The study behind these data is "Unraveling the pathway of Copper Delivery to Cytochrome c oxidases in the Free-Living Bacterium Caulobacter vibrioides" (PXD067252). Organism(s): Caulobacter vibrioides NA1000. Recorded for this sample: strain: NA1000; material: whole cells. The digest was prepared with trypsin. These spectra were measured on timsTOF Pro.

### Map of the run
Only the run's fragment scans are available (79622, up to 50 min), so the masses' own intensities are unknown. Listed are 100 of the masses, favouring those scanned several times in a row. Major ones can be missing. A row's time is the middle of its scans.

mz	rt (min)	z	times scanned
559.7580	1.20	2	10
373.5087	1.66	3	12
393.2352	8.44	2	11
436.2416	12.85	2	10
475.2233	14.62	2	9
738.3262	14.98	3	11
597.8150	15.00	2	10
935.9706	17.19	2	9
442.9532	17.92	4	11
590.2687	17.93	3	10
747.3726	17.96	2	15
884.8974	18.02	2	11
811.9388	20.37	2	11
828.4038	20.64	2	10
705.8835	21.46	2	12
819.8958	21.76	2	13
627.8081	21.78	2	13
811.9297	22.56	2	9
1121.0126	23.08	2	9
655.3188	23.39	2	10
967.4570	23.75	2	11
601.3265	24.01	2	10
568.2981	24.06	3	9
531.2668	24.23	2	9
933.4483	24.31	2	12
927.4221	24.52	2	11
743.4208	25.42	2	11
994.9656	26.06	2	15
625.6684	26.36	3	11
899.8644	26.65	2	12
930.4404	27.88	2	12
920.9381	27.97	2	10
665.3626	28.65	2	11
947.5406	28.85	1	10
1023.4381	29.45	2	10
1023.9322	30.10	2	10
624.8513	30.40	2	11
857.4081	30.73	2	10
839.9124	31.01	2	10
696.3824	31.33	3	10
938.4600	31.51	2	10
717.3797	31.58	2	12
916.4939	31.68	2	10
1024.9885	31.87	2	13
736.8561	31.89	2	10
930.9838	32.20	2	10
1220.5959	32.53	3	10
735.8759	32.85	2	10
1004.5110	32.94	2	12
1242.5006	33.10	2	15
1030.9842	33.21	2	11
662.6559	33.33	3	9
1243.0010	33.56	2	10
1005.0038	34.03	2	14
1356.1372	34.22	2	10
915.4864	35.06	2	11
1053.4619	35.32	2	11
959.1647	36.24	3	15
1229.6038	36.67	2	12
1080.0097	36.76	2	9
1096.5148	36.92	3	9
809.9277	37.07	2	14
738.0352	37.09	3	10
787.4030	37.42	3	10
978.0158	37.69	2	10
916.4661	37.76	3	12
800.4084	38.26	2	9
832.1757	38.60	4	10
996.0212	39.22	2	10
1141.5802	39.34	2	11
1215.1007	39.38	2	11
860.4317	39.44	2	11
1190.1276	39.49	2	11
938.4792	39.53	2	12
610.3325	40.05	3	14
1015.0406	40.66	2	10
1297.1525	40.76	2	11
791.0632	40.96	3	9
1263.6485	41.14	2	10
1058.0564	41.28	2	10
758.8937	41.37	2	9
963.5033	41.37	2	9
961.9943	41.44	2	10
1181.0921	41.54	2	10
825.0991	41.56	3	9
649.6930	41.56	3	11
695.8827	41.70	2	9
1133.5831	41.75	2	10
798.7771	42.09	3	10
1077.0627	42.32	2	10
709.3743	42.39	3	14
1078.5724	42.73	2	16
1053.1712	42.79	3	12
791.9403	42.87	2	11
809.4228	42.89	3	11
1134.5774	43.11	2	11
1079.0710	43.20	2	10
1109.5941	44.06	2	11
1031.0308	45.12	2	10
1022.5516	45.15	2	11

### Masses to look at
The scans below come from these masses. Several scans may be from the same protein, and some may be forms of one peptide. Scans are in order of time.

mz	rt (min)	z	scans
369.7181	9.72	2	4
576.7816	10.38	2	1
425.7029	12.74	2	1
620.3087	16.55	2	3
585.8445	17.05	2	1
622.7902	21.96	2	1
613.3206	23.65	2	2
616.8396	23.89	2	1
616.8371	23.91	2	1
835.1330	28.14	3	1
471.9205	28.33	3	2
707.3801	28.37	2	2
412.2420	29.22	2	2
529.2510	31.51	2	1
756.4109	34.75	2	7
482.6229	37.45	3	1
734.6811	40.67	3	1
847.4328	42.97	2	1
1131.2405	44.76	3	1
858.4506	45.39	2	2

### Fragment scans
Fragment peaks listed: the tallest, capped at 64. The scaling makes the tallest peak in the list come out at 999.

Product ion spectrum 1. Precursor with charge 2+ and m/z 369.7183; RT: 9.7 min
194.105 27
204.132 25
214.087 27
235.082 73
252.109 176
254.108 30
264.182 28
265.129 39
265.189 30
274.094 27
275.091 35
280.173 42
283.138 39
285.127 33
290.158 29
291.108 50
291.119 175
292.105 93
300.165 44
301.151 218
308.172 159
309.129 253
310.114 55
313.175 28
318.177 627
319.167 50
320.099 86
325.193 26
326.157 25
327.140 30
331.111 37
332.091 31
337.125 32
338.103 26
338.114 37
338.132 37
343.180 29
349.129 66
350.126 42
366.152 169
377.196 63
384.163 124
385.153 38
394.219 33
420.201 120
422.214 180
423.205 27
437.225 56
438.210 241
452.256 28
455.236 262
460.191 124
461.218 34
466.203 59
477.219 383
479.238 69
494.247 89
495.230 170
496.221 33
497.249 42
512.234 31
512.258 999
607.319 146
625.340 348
Assigned peaks:
* 204.132 = y2
* 252.109 = internal-HN
* 300.165 = y3-H2O
* 301.151 = y3-NH3
* 308.172 = internal-IGH
* 309.129 = internal-GHN
* 313.175 = y6++
* 318.177 = y3
* 366.152 = internal-GHNG
* 422.214 = internal-IGHN
* 437.225 = y4-H2O
* 438.210 = y4-NH3
* 455.236 = y4
* 495.230 = y5-NH3
* 512.258 = y5
* 625.340 = y6
Assignment: LIGHNGK
How sure: secure
Alternative assignments: none

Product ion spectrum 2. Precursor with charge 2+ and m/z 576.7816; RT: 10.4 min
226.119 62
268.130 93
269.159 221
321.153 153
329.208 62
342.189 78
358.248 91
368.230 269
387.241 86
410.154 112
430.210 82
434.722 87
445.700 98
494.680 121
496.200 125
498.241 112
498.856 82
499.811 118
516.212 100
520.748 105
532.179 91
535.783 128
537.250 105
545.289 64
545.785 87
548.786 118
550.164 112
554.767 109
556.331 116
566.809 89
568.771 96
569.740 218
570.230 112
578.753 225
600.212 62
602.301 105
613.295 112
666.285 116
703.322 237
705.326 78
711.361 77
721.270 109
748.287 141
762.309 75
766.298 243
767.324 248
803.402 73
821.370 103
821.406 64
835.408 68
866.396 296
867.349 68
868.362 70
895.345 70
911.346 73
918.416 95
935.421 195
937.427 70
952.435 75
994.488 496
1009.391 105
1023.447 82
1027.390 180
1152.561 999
Assigned peaks:
* 269.159 = b3-H2O
* 368.230 = b4-H2O
* 602.301 = b6-H2O
* 703.322 = y7-CH4SO
* 767.324 = y7
* 866.396 = y8
* 935.421 = b9
* 994.488 = y9
* 1152.561 = precursor
Assignment: GTKVM(ox)SEADAK
How sure: probable
Alternative assignments: none

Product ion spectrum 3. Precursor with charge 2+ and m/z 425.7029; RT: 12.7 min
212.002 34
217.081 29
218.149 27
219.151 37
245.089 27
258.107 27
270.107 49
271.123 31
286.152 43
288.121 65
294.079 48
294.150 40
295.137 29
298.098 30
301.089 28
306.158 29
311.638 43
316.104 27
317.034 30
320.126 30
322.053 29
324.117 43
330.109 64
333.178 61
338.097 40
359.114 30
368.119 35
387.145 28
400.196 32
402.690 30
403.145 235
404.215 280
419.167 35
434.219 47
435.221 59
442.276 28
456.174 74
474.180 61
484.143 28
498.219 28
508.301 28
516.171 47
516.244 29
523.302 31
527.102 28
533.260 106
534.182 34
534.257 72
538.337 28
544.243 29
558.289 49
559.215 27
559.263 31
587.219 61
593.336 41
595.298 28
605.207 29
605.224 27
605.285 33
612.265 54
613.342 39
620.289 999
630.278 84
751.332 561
Assigned peaks:
* 217.081 = internal-SE
* 218.149 = y2
* 258.107 = internal-ADA
* 270.107 = internal-SEA-H2O
* 288.121 = internal-SEA
* 333.178 = y3
* 403.145 = internal-SEAD
* 404.215 = y4
* 533.260 = y5
* 620.289 = y6
* 751.332 = y7
Assignment: VMSEADAK
How sure: secure
Alternative assignments: none

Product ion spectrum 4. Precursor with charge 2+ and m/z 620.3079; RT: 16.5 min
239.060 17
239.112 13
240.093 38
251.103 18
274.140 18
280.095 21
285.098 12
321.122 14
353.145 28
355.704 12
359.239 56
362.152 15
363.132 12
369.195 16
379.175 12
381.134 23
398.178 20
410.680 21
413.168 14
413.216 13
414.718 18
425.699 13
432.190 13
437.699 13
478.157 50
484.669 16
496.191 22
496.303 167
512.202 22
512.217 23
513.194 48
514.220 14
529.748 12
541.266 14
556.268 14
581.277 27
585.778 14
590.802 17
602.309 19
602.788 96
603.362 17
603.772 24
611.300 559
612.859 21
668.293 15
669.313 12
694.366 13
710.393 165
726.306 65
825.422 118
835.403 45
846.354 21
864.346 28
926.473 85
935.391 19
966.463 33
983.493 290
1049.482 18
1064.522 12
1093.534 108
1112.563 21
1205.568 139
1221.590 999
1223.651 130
Assigned peaks:
* 239.112 = b2-H2O
* 240.093 = b2-NH3
* 355.704 = y6++
* 359.239 = y3
* 413.216 = y7++
* 432.190 = b8-H2O++
* 496.303 = y4
* 512.217 = b5-H2O
* 513.194 = b5-NH3
* 556.268 = y10++
* 611.300 = precursor-H2O++
* 710.393 = y6
* 726.306 = b7-H2O
* 825.422 = y7
* 864.346 = b8-NH3
* 926.473 = y8
* 935.391 = b9-NH3
* 966.463 = y9-NH3
* 983.493 = y9
* 1093.534 = y10-H2O
Assignment: QQGTDVDHAIR
How sure: secure
Alternative assignments: none

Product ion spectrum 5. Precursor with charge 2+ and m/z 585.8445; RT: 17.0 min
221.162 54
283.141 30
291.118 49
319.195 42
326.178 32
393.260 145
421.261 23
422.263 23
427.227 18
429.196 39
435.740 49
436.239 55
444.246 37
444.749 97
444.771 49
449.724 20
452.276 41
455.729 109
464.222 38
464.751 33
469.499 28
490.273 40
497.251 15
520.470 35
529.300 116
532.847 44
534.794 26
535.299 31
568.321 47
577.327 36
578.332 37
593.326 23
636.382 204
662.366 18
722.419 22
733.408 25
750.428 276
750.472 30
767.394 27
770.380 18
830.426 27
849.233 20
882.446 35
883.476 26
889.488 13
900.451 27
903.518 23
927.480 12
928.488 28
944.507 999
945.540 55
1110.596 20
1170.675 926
Against scan 1, the neutral mass is about 432.25 Da heavier. Moved by the same mass, divided by the ion's charge: scan 1's y2 to 636.382 (y5 here), y3 to 750.428 (y6 here), y5 to 944.507 (y8 here), y6++ to 529.300 (y9++ here).
Assigned peaks:
* 393.260 = a4
* 421.261 = b4
* 444.246 = y7++
* 490.273 = b9-NH3++
* 529.300 = y9++
* 535.299 = b5
* 577.327 = precursor-NH3++
* 636.382 = y5
* 750.428 = y6
* 883.476 = b8
* 927.480 = y8-NH3
* 944.507 = y8
* 1170.675 = precursor
Assignment: LIGHNGKYIR
How sure: secure
Alternative assignments: none

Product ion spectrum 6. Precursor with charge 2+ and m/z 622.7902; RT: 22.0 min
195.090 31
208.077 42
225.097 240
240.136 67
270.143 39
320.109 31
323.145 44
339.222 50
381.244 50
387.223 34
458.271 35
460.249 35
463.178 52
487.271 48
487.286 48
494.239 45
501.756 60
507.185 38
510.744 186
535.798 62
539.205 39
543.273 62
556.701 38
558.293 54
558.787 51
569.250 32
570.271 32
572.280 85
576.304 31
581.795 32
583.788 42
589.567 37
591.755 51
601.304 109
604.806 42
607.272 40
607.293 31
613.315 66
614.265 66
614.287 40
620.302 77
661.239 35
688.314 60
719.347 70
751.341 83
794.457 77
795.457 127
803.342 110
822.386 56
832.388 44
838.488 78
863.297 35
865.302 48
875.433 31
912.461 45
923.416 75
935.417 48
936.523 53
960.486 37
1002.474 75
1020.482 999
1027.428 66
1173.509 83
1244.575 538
Assigned peaks:
* 225.097 = b2
* 270.143 = internal-PTA
* 494.239 = b5
* 510.744 = y9++
* 570.271 = y10-H2O++
* 607.272 = b6-H2O
* 620.302 = y5
* 688.314 = internal-PTAMWT
* 751.341 = y6
* 822.386 = y7
* 923.416 = y8
* 1002.474 = y9-H2O
* 1020.482 = y9
* 1027.428 = b9
* 1244.575 = precursor
Assignment: SHPTAMWTDAK
How sure: secure
Alternative assignments: none

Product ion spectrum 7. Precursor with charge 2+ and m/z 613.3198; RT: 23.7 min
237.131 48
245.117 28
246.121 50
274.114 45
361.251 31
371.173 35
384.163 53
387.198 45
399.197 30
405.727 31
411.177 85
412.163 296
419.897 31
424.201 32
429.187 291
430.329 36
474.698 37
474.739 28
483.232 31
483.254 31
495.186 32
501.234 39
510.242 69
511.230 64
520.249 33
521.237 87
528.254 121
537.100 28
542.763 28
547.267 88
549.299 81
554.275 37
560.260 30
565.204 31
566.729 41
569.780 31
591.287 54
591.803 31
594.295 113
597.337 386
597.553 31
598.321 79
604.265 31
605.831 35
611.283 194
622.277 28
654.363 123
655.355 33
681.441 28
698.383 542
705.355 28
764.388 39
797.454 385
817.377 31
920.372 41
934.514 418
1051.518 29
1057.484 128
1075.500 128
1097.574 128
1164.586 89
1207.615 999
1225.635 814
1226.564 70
Assigned peaks:
* 274.114 = b2-H2O
* 387.198 = y3
* 411.177 = b3-H2O
* 412.163 = b3-NH3
* 429.187 = b3
* 483.254 = y4-NH3
* 510.242 = b4-H2O
* 511.230 = b4-NH3
* 528.254 = b4
* 549.299 = y9++
* 597.337 = y5
* 611.283 = b5-H2O
* 698.383 = y6
* 797.454 = y7
* 934.514 = y8
* 1051.518 = b9
* 1097.574 = y9
* 1225.635 = precursor
Assignment: QYHVTPLPDR
How sure: secure
Alternative assignments: none

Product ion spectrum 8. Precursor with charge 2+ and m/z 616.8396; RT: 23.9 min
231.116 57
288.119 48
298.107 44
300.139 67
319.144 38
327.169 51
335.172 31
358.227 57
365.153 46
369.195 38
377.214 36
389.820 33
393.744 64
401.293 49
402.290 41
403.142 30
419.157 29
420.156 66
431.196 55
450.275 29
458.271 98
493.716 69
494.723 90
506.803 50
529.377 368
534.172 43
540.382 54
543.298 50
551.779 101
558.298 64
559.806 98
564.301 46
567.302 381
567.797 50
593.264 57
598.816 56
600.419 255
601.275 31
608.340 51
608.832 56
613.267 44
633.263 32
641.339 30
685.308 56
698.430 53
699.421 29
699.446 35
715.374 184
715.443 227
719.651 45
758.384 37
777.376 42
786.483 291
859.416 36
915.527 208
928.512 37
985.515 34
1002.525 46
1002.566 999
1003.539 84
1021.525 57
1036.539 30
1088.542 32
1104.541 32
Against scan 3, the neutral mass is about 382.27 Da heavier. Moved by the same mass: scan 3's y2 to 600.419 (y5 here), y3 to 715.443 (y6 here), y4 to 786.483 (y7 here), y5 to 915.527 (y8 here), y6 to 1002.566 (y9 here).
Assigned peaks:
* 231.116 = b2
* 288.119 = internal-SEA
* 300.139 = b3-H2O
* 358.227 = y6++
* 393.744 = y7++
* 401.293 = y3
* 419.157 = internal-MSEA
* 458.271 = y8++
* 529.377 = y4
* 558.298 = y10-H2O++
* 567.302 = y10++
* 600.419 = y5
* 633.263 = b6
* 698.430 = y6-NH3
* 715.443 = y6
* 786.483 = y7
* 915.527 = y8
* 985.515 = y9-NH3
* 1002.566 = y9
Assignment: VMSEADAKIIR
How sure: secure
Alternative assignments: none

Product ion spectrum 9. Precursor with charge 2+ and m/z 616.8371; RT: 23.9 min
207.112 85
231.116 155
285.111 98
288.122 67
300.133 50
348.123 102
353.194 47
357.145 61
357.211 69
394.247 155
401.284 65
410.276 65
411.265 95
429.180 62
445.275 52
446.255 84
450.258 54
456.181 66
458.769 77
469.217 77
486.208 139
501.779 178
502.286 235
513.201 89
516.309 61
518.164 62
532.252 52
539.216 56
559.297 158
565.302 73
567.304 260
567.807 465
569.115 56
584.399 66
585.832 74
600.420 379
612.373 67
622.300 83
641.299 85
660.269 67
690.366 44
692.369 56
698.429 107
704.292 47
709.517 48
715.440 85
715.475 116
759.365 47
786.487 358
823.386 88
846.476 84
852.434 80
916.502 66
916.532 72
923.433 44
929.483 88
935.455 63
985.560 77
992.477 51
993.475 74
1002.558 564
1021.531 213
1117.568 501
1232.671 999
Same precursor as scan 8 and at about the same time. Shared peaks include scan 8's b2, y3, y5, y6, y7, y9 and y10++.
Assigned peaks:
* 231.116 = b2
* 300.133 = b3-H2O
* 348.123 = internal-MSE
* 401.284 = y3
* 429.180 = b4-H2O
* 501.779 = y9++
* 567.304 = y10++
* 600.420 = y5
* 698.429 = y6-NH3
* 704.292 = b7
* 715.440 = y6
* 786.487 = y7
* 1002.558 = y9
* 1232.671 = precursor
Assignment: VMSEADAKIIR
How sure: secure
Alternative assignments: none

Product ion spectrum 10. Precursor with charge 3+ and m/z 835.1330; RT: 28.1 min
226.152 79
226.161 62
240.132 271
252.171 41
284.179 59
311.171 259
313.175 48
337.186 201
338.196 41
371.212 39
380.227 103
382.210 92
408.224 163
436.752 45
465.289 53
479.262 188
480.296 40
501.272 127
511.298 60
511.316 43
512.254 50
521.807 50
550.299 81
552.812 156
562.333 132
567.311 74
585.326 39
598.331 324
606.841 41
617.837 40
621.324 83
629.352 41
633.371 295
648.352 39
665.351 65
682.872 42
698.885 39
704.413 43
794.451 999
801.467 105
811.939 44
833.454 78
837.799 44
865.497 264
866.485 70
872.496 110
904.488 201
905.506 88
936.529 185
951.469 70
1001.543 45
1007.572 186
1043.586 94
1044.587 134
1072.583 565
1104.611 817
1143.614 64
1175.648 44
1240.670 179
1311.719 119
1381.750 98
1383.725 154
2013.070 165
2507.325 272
Assigned peaks: -
Assignment: unidentified

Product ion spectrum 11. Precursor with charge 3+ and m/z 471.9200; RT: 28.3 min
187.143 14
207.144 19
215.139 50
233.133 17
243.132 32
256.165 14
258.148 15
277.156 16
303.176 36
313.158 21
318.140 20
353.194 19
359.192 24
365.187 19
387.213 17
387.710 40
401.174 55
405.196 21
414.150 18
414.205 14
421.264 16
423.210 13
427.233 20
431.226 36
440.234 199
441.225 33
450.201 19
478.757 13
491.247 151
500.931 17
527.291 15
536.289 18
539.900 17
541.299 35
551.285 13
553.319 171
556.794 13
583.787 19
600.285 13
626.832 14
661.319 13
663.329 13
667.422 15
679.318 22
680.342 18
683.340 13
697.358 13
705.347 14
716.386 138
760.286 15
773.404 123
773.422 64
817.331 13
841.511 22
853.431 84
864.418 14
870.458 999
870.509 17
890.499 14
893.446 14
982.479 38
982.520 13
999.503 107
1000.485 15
Assigned peaks:
* 187.143 = internal-TL-CO
* 215.139 = internal-TL
* 243.132 = internal-LE
* 277.156 = internal-YL
* 303.176 = y2
* 387.213 = y6++
* 423.210 = y3-NH3
* 431.226 = internal-PGYL
* 440.234 = y3
* 491.247 = y8-H2O++
* 536.289 = y4-NH3
* 553.319 = y4
* 556.794 = y9++
* 716.386 = y5
* 773.404 = y6
* 853.431 = y7-NH3
* 870.458 = y7
* 982.479 = y8-NH3
* 999.503 = y8
Assignment: TVTLEPGYLHQR
How sure: secure
Alternative assignments: none

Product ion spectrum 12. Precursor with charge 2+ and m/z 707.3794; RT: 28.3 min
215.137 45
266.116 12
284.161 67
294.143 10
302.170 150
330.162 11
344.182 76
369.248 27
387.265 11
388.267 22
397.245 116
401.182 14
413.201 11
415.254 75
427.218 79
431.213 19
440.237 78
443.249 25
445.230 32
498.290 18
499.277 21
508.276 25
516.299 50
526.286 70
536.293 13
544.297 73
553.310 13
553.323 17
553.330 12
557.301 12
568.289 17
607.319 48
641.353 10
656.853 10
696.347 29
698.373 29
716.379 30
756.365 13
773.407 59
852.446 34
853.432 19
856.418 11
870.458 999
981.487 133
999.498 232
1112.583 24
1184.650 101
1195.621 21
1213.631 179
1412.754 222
Same neutral mass as scan 11, at another charge and at about the same time. Recurring here: scan 11's y3, y4, y5, y6, y7 and y8.
Assigned peaks:
* 215.137 = internal-TL
* 284.161 = b3-H2O
* 302.170 = b3
* 344.182 = internal-TLE
* 397.245 = b4-H2O
* 415.254 = b4
* 427.218 = y7-NH3++
* 440.237 = y3
* 443.249 = internal-VTLE
* 516.299 = a5
* 526.286 = b5-H2O
* 536.293 = y4-NH3
* 544.297 = b5
* 553.323 = y4
* 568.289 = internal-PGYLH
* 607.319 = y10++
* 641.353 = b6
* 656.853 = y11++
* 696.347 = internal-PGYLHQ
* 698.373 = b7
* 716.379 = y5
* 773.407 = y6
* 853.432 = y7-NH3
* 870.458 = y7
* 981.487 = y8-H2O
* 999.498 = y8
* 1112.583 = y9
* 1195.621 = y10-H2O
* 1213.631 = y10
Assignment: TVTLEPGYLHQR
How sure: secure
Alternative assignments: none

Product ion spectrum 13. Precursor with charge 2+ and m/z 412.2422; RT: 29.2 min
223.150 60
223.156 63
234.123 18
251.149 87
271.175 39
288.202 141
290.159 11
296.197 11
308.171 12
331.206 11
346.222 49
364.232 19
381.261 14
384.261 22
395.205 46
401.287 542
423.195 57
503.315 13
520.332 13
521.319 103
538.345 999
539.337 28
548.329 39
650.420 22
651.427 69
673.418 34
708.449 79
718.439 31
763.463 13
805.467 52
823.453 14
Assigned peaks:
* 223.156 = internal-LH-CO
* 251.149 = internal-LH
* 271.175 = y2-NH3
* 288.202 = y2
* 308.171 = internal-GLH
* 364.232 = internal-LHL
* 384.261 = y3-NH3
* 395.205 = a4
* 401.287 = y3
* 423.195 = b4
* 520.332 = y4-H2O
* 521.319 = y4-NH3
* 538.345 = y4
* 651.427 = y5
* 708.449 = y6
Assignment: DGLHLLR
How sure: secure
Alternative assignments: none

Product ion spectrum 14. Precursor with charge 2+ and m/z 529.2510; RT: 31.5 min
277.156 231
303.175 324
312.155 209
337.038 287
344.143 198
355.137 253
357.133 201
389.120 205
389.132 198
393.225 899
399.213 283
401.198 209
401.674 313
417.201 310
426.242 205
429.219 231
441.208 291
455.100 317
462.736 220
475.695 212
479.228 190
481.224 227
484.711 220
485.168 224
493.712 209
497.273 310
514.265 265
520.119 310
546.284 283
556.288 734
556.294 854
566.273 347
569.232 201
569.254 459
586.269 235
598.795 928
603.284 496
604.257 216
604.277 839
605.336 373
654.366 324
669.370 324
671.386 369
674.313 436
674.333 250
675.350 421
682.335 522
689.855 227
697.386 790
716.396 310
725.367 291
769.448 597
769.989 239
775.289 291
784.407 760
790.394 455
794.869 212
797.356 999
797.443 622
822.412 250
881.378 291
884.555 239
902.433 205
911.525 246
Assigned peaks:
* 389.132 = b4
* 393.225 = y3
* 462.736 = y8-H2O++
* 556.288 = y4
* 669.370 = y5
* 784.407 = y6
Assignment: DGTDIYFAR
How sure: probable
Alternative assignments: none

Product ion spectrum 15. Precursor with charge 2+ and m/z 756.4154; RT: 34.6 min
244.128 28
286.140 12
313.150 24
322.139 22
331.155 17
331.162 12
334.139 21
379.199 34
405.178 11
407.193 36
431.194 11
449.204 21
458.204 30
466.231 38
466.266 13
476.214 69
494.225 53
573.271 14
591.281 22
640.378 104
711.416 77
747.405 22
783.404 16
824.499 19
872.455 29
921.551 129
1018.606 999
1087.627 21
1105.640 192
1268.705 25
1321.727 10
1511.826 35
Assigned peaks:
* 244.128 = b3
* 322.139 = internal-AYS
* 379.199 = a4
* 407.193 = b4
* 466.231 = a5
* 466.266 = internal-PTGPI
* 476.214 = b5-H2O
* 494.225 = b5
* 573.271 = b6-H2O
* 591.281 = b6
* 640.378 = y6
* 711.416 = y7
* 747.405 = precursor-H2O++
* 783.404 = b8-H2O
* 824.499 = y8
* 872.455 = b9
* 921.551 = y9
* 1018.606 = y10
* 1087.627 = y11-H2O
* 1105.640 = y11
* 1268.705 = y12
* 1321.727 = y13-H2O
* 1511.826 = precursor
Assignment: TAAYSPPIAPTGPIR
How sure: secure
Alternative assignments: none

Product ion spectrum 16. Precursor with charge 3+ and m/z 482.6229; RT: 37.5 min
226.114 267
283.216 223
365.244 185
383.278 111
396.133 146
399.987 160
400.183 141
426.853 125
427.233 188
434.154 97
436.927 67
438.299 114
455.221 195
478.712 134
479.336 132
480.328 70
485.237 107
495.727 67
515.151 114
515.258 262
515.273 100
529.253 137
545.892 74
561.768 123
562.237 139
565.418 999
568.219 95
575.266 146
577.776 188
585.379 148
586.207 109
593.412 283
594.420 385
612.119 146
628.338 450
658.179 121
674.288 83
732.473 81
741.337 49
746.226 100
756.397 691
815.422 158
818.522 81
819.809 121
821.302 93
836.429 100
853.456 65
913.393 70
Assigned peaks:
* 365.244 = b7-H2O++
* 383.278 = b3
* 427.233 = y8++
* 480.328 = b4
* 515.258 = y4
* 565.418 = a5
* 593.412 = b5
* 628.338 = y5
* 756.397 = y7
* 818.522 = b8
* 836.429 = y8-NH3
* 853.456 = y8
Assignment: LRIPLPGAIDQPR
How sure: secure
Alternative assignments: none

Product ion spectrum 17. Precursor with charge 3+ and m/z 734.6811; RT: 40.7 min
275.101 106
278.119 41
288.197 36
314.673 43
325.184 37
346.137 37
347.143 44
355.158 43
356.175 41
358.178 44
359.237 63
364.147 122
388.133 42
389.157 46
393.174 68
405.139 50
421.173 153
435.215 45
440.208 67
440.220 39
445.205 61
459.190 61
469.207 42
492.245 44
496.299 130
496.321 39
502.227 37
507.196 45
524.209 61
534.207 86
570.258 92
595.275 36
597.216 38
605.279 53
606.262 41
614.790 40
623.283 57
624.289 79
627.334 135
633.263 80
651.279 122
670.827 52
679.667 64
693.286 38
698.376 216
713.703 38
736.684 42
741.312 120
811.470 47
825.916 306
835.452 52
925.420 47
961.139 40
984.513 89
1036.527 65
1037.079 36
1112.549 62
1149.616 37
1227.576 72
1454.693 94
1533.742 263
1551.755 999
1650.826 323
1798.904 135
Assigned peaks:
* 325.184 = internal-PNL
* 346.137 = internal-SEF-H2O
* 359.237 = y3
* 364.147 = internal-SEF
* 405.139 = b4
* 421.173 = internal-GSEF
* 496.299 = y4
* 534.207 = b5-H2O
* 605.279 = y11-H2O++
* 623.283 = a6
* 627.334 = y5
* 633.263 = b6-H2O
* 651.279 = b6
* 670.827 = y12++
* 698.376 = y6
* 811.470 = y7
* 825.916 = y15++
* 1112.549 = y10
* 1227.576 = y11
* 1454.693 = y13
* 1533.742 = y14-H2O
* 1551.755 = y14
* 1650.826 = y15
Assignment: MGSEFVPNLDEGDIAMHALR
How sure: secure
Alternative assignments: none

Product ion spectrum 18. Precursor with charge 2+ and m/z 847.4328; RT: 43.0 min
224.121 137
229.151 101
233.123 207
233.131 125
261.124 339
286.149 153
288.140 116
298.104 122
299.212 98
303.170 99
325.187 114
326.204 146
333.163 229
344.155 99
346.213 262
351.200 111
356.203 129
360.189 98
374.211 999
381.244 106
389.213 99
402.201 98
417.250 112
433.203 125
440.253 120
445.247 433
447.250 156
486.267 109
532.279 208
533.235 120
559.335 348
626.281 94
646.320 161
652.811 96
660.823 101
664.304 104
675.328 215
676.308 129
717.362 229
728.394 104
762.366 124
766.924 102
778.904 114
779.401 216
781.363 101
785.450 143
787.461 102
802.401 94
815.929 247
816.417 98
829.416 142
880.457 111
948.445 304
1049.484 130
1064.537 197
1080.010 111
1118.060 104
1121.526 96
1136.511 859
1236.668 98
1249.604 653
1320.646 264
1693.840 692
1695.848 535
Assigned peaks:
* 233.131 = a2
* 261.124 = b2
* 286.149 = y2-H2O
* 346.213 = a3
* 356.203 = b3-H2O
* 374.211 = b3
* 417.250 = a4
* 433.203 = y3
* 445.247 = b4
* 660.823 = y11++
* 675.328 = y5
* 717.362 = y12++
* 728.394 = b7-H2O
* 762.366 = y6
* 948.445 = y7
* 1049.484 = y8
* 1136.511 = y9
* 1249.604 = y10
* 1320.646 = y11
* 1693.840 = precursor
Assignment: M(ox)LLALSTWSEIEER
How sure: secure
Alternative assignments: none

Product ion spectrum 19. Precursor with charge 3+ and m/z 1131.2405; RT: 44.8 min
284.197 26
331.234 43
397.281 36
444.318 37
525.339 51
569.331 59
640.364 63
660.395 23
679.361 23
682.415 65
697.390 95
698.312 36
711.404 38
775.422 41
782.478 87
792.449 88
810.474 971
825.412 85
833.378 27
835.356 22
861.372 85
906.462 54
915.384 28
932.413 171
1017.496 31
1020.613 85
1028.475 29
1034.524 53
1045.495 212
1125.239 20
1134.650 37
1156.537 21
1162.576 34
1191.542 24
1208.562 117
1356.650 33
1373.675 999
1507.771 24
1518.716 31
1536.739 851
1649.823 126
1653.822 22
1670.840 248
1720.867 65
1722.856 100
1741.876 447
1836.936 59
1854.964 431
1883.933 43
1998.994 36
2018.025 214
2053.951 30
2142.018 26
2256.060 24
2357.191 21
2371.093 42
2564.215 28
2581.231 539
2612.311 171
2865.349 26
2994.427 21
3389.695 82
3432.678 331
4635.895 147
Assigned peaks: -
Assignment: none found
Seems to contain ions of: VALLQDGIPLNDSGNYAIYPNQQMDSELIAK (3+), giving b3 284.197, y3 331.234, b4 397.281, y4 444.318, b5 525.339, b6 640.364, y6 660.395, b7 697.390, y7 775.422, b8 810.474, y8 906.462, b10 1020.613, y9 1034.524, b11 1134.650, y10 1162.576, y12 1373.675, b15 1507.771, y13 1536.739, y14 1649.823, b16 1670.840, y15 1720.867, b17 1741.876, b18 1854.964, y16 1883.933, b19 2018.025, y19 2142.018, b22 2357.191, y21 2371.093, y23 2581.231, y27 2994.427

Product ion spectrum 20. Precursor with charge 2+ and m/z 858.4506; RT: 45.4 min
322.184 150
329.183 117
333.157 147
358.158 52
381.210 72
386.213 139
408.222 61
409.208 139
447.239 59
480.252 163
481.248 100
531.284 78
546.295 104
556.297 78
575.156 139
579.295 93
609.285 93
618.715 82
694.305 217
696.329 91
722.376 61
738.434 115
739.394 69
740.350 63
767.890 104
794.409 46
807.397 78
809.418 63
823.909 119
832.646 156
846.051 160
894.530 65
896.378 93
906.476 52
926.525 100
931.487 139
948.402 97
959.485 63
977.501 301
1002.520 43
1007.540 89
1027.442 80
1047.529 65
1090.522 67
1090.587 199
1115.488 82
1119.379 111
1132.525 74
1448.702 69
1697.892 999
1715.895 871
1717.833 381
Assigned peaks:
* 322.184 = y2
* 408.222 = b4-H2O
* 409.208 = b4-NH3
* 447.239 = y4-NH3
* 480.252 = b5-NH3
* 579.295 = y5
* 609.285 = b6-NH3
* 694.305 = y6
* 722.376 = b7-NH3
* 739.394 = b7
* 794.409 = y15++
* 807.397 = y7
* 906.476 = y8
* 959.485 = y9-H2O
* 977.501 = y9
* 1090.587 = y10
* 1715.895 = precursor
Assignment: QPSLAELAVLDDAAFR
How sure: secure
Alternative assignments: none

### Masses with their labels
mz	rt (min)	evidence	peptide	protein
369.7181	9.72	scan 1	LIGHNGK	rpmI
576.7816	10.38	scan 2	GTKVM(ox)SEADAK	rpmI
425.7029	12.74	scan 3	VMSEADAK	rpmI
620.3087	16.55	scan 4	QQGTDVDHAIR	Cobalt-zinc-cadmium resistance protein czcA (A0A0H3CC70)
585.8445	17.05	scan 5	LIGHNGKYIR	rpmI
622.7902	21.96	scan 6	SHPTAMWTDAK	queG
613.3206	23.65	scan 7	QYHVTPLPDR	Cobalt-zinc-cadmium resistance protein czcA (A0A0H3CC70)
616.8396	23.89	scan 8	VMSEADAKIIR	rpmI
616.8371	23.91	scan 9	VMSEADAKIIR	rpmI
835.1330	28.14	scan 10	unknown	-
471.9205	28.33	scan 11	TVTLEPGYLHQR	DUF2490 domain-containing protein (A0A0H3C723)
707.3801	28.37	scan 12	TVTLEPGYLHQR	DUF2490 domain-containing protein (A0A0H3C723)
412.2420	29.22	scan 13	DGLHLLR	DUF2490 domain-containing protein (A0A0H3C723)
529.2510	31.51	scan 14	DGTDIYFAR	Cobalt-zinc-cadmium resistance protein czcA (A0A0H3CC70)
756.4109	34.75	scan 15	TAAYSPPIAPTGPIR	Creatinine amidohydrolase family protein (A0A0H3CFN8)
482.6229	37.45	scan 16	LRIPLPGAIDQPR	Cobalt-zinc-cadmium resistance protein czcA (A0A0H3CC70)
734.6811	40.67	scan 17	MGSEFVPNLDEGDIAMHALR	Cobalt-zinc-cadmium resistance protein czcA (A0A0H3CC70)
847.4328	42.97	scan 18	M(ox)LLALSTWSEIEER	Creatinine amidohydrolase family protein (A0A0H3CFN8)
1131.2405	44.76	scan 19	unknown	-
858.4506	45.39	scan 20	QPSLAELAVLDDAAFR	queG

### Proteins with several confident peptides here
- Scans 1, 2, 3, 5, 8 and 9: 5 peptides of Large ribosomal subunit protein bL35 (rpmI, B8H309). These scans cover residues 33-42 and 46-59 of its 66 residues.
- Scans 4, 7, 14, 16 and 17: 5 peptides of Cobalt-zinc-cadmium resistance protein czcA (CCNA_02473, A0A0H3CC70). These scans cover residues 113-121, 207-216, 572-591, 803-815 and 975-985 of its 1057 residues.
- Scans 6 and 20: 2 peptides of Epoxyqueuosine reductase (queG, A0A0H3CD15). These scans cover residues 71-81 and 281-296 of its 376 residues.
- Scans 11, 12 and 13: 2 peptides of DUF2490 domain-containing protein (CCNA_01347, A0A0H3C723). These scans cover residues 191-197 and 209-220 of its 241 residues.
- Scans 15 and 18: 2 peptides of Creatinine amidohydrolase family protein (CCNA_03693, A0A0H3CFN8). These scans cover residues 1-14 and 186-200 of its 251 residues.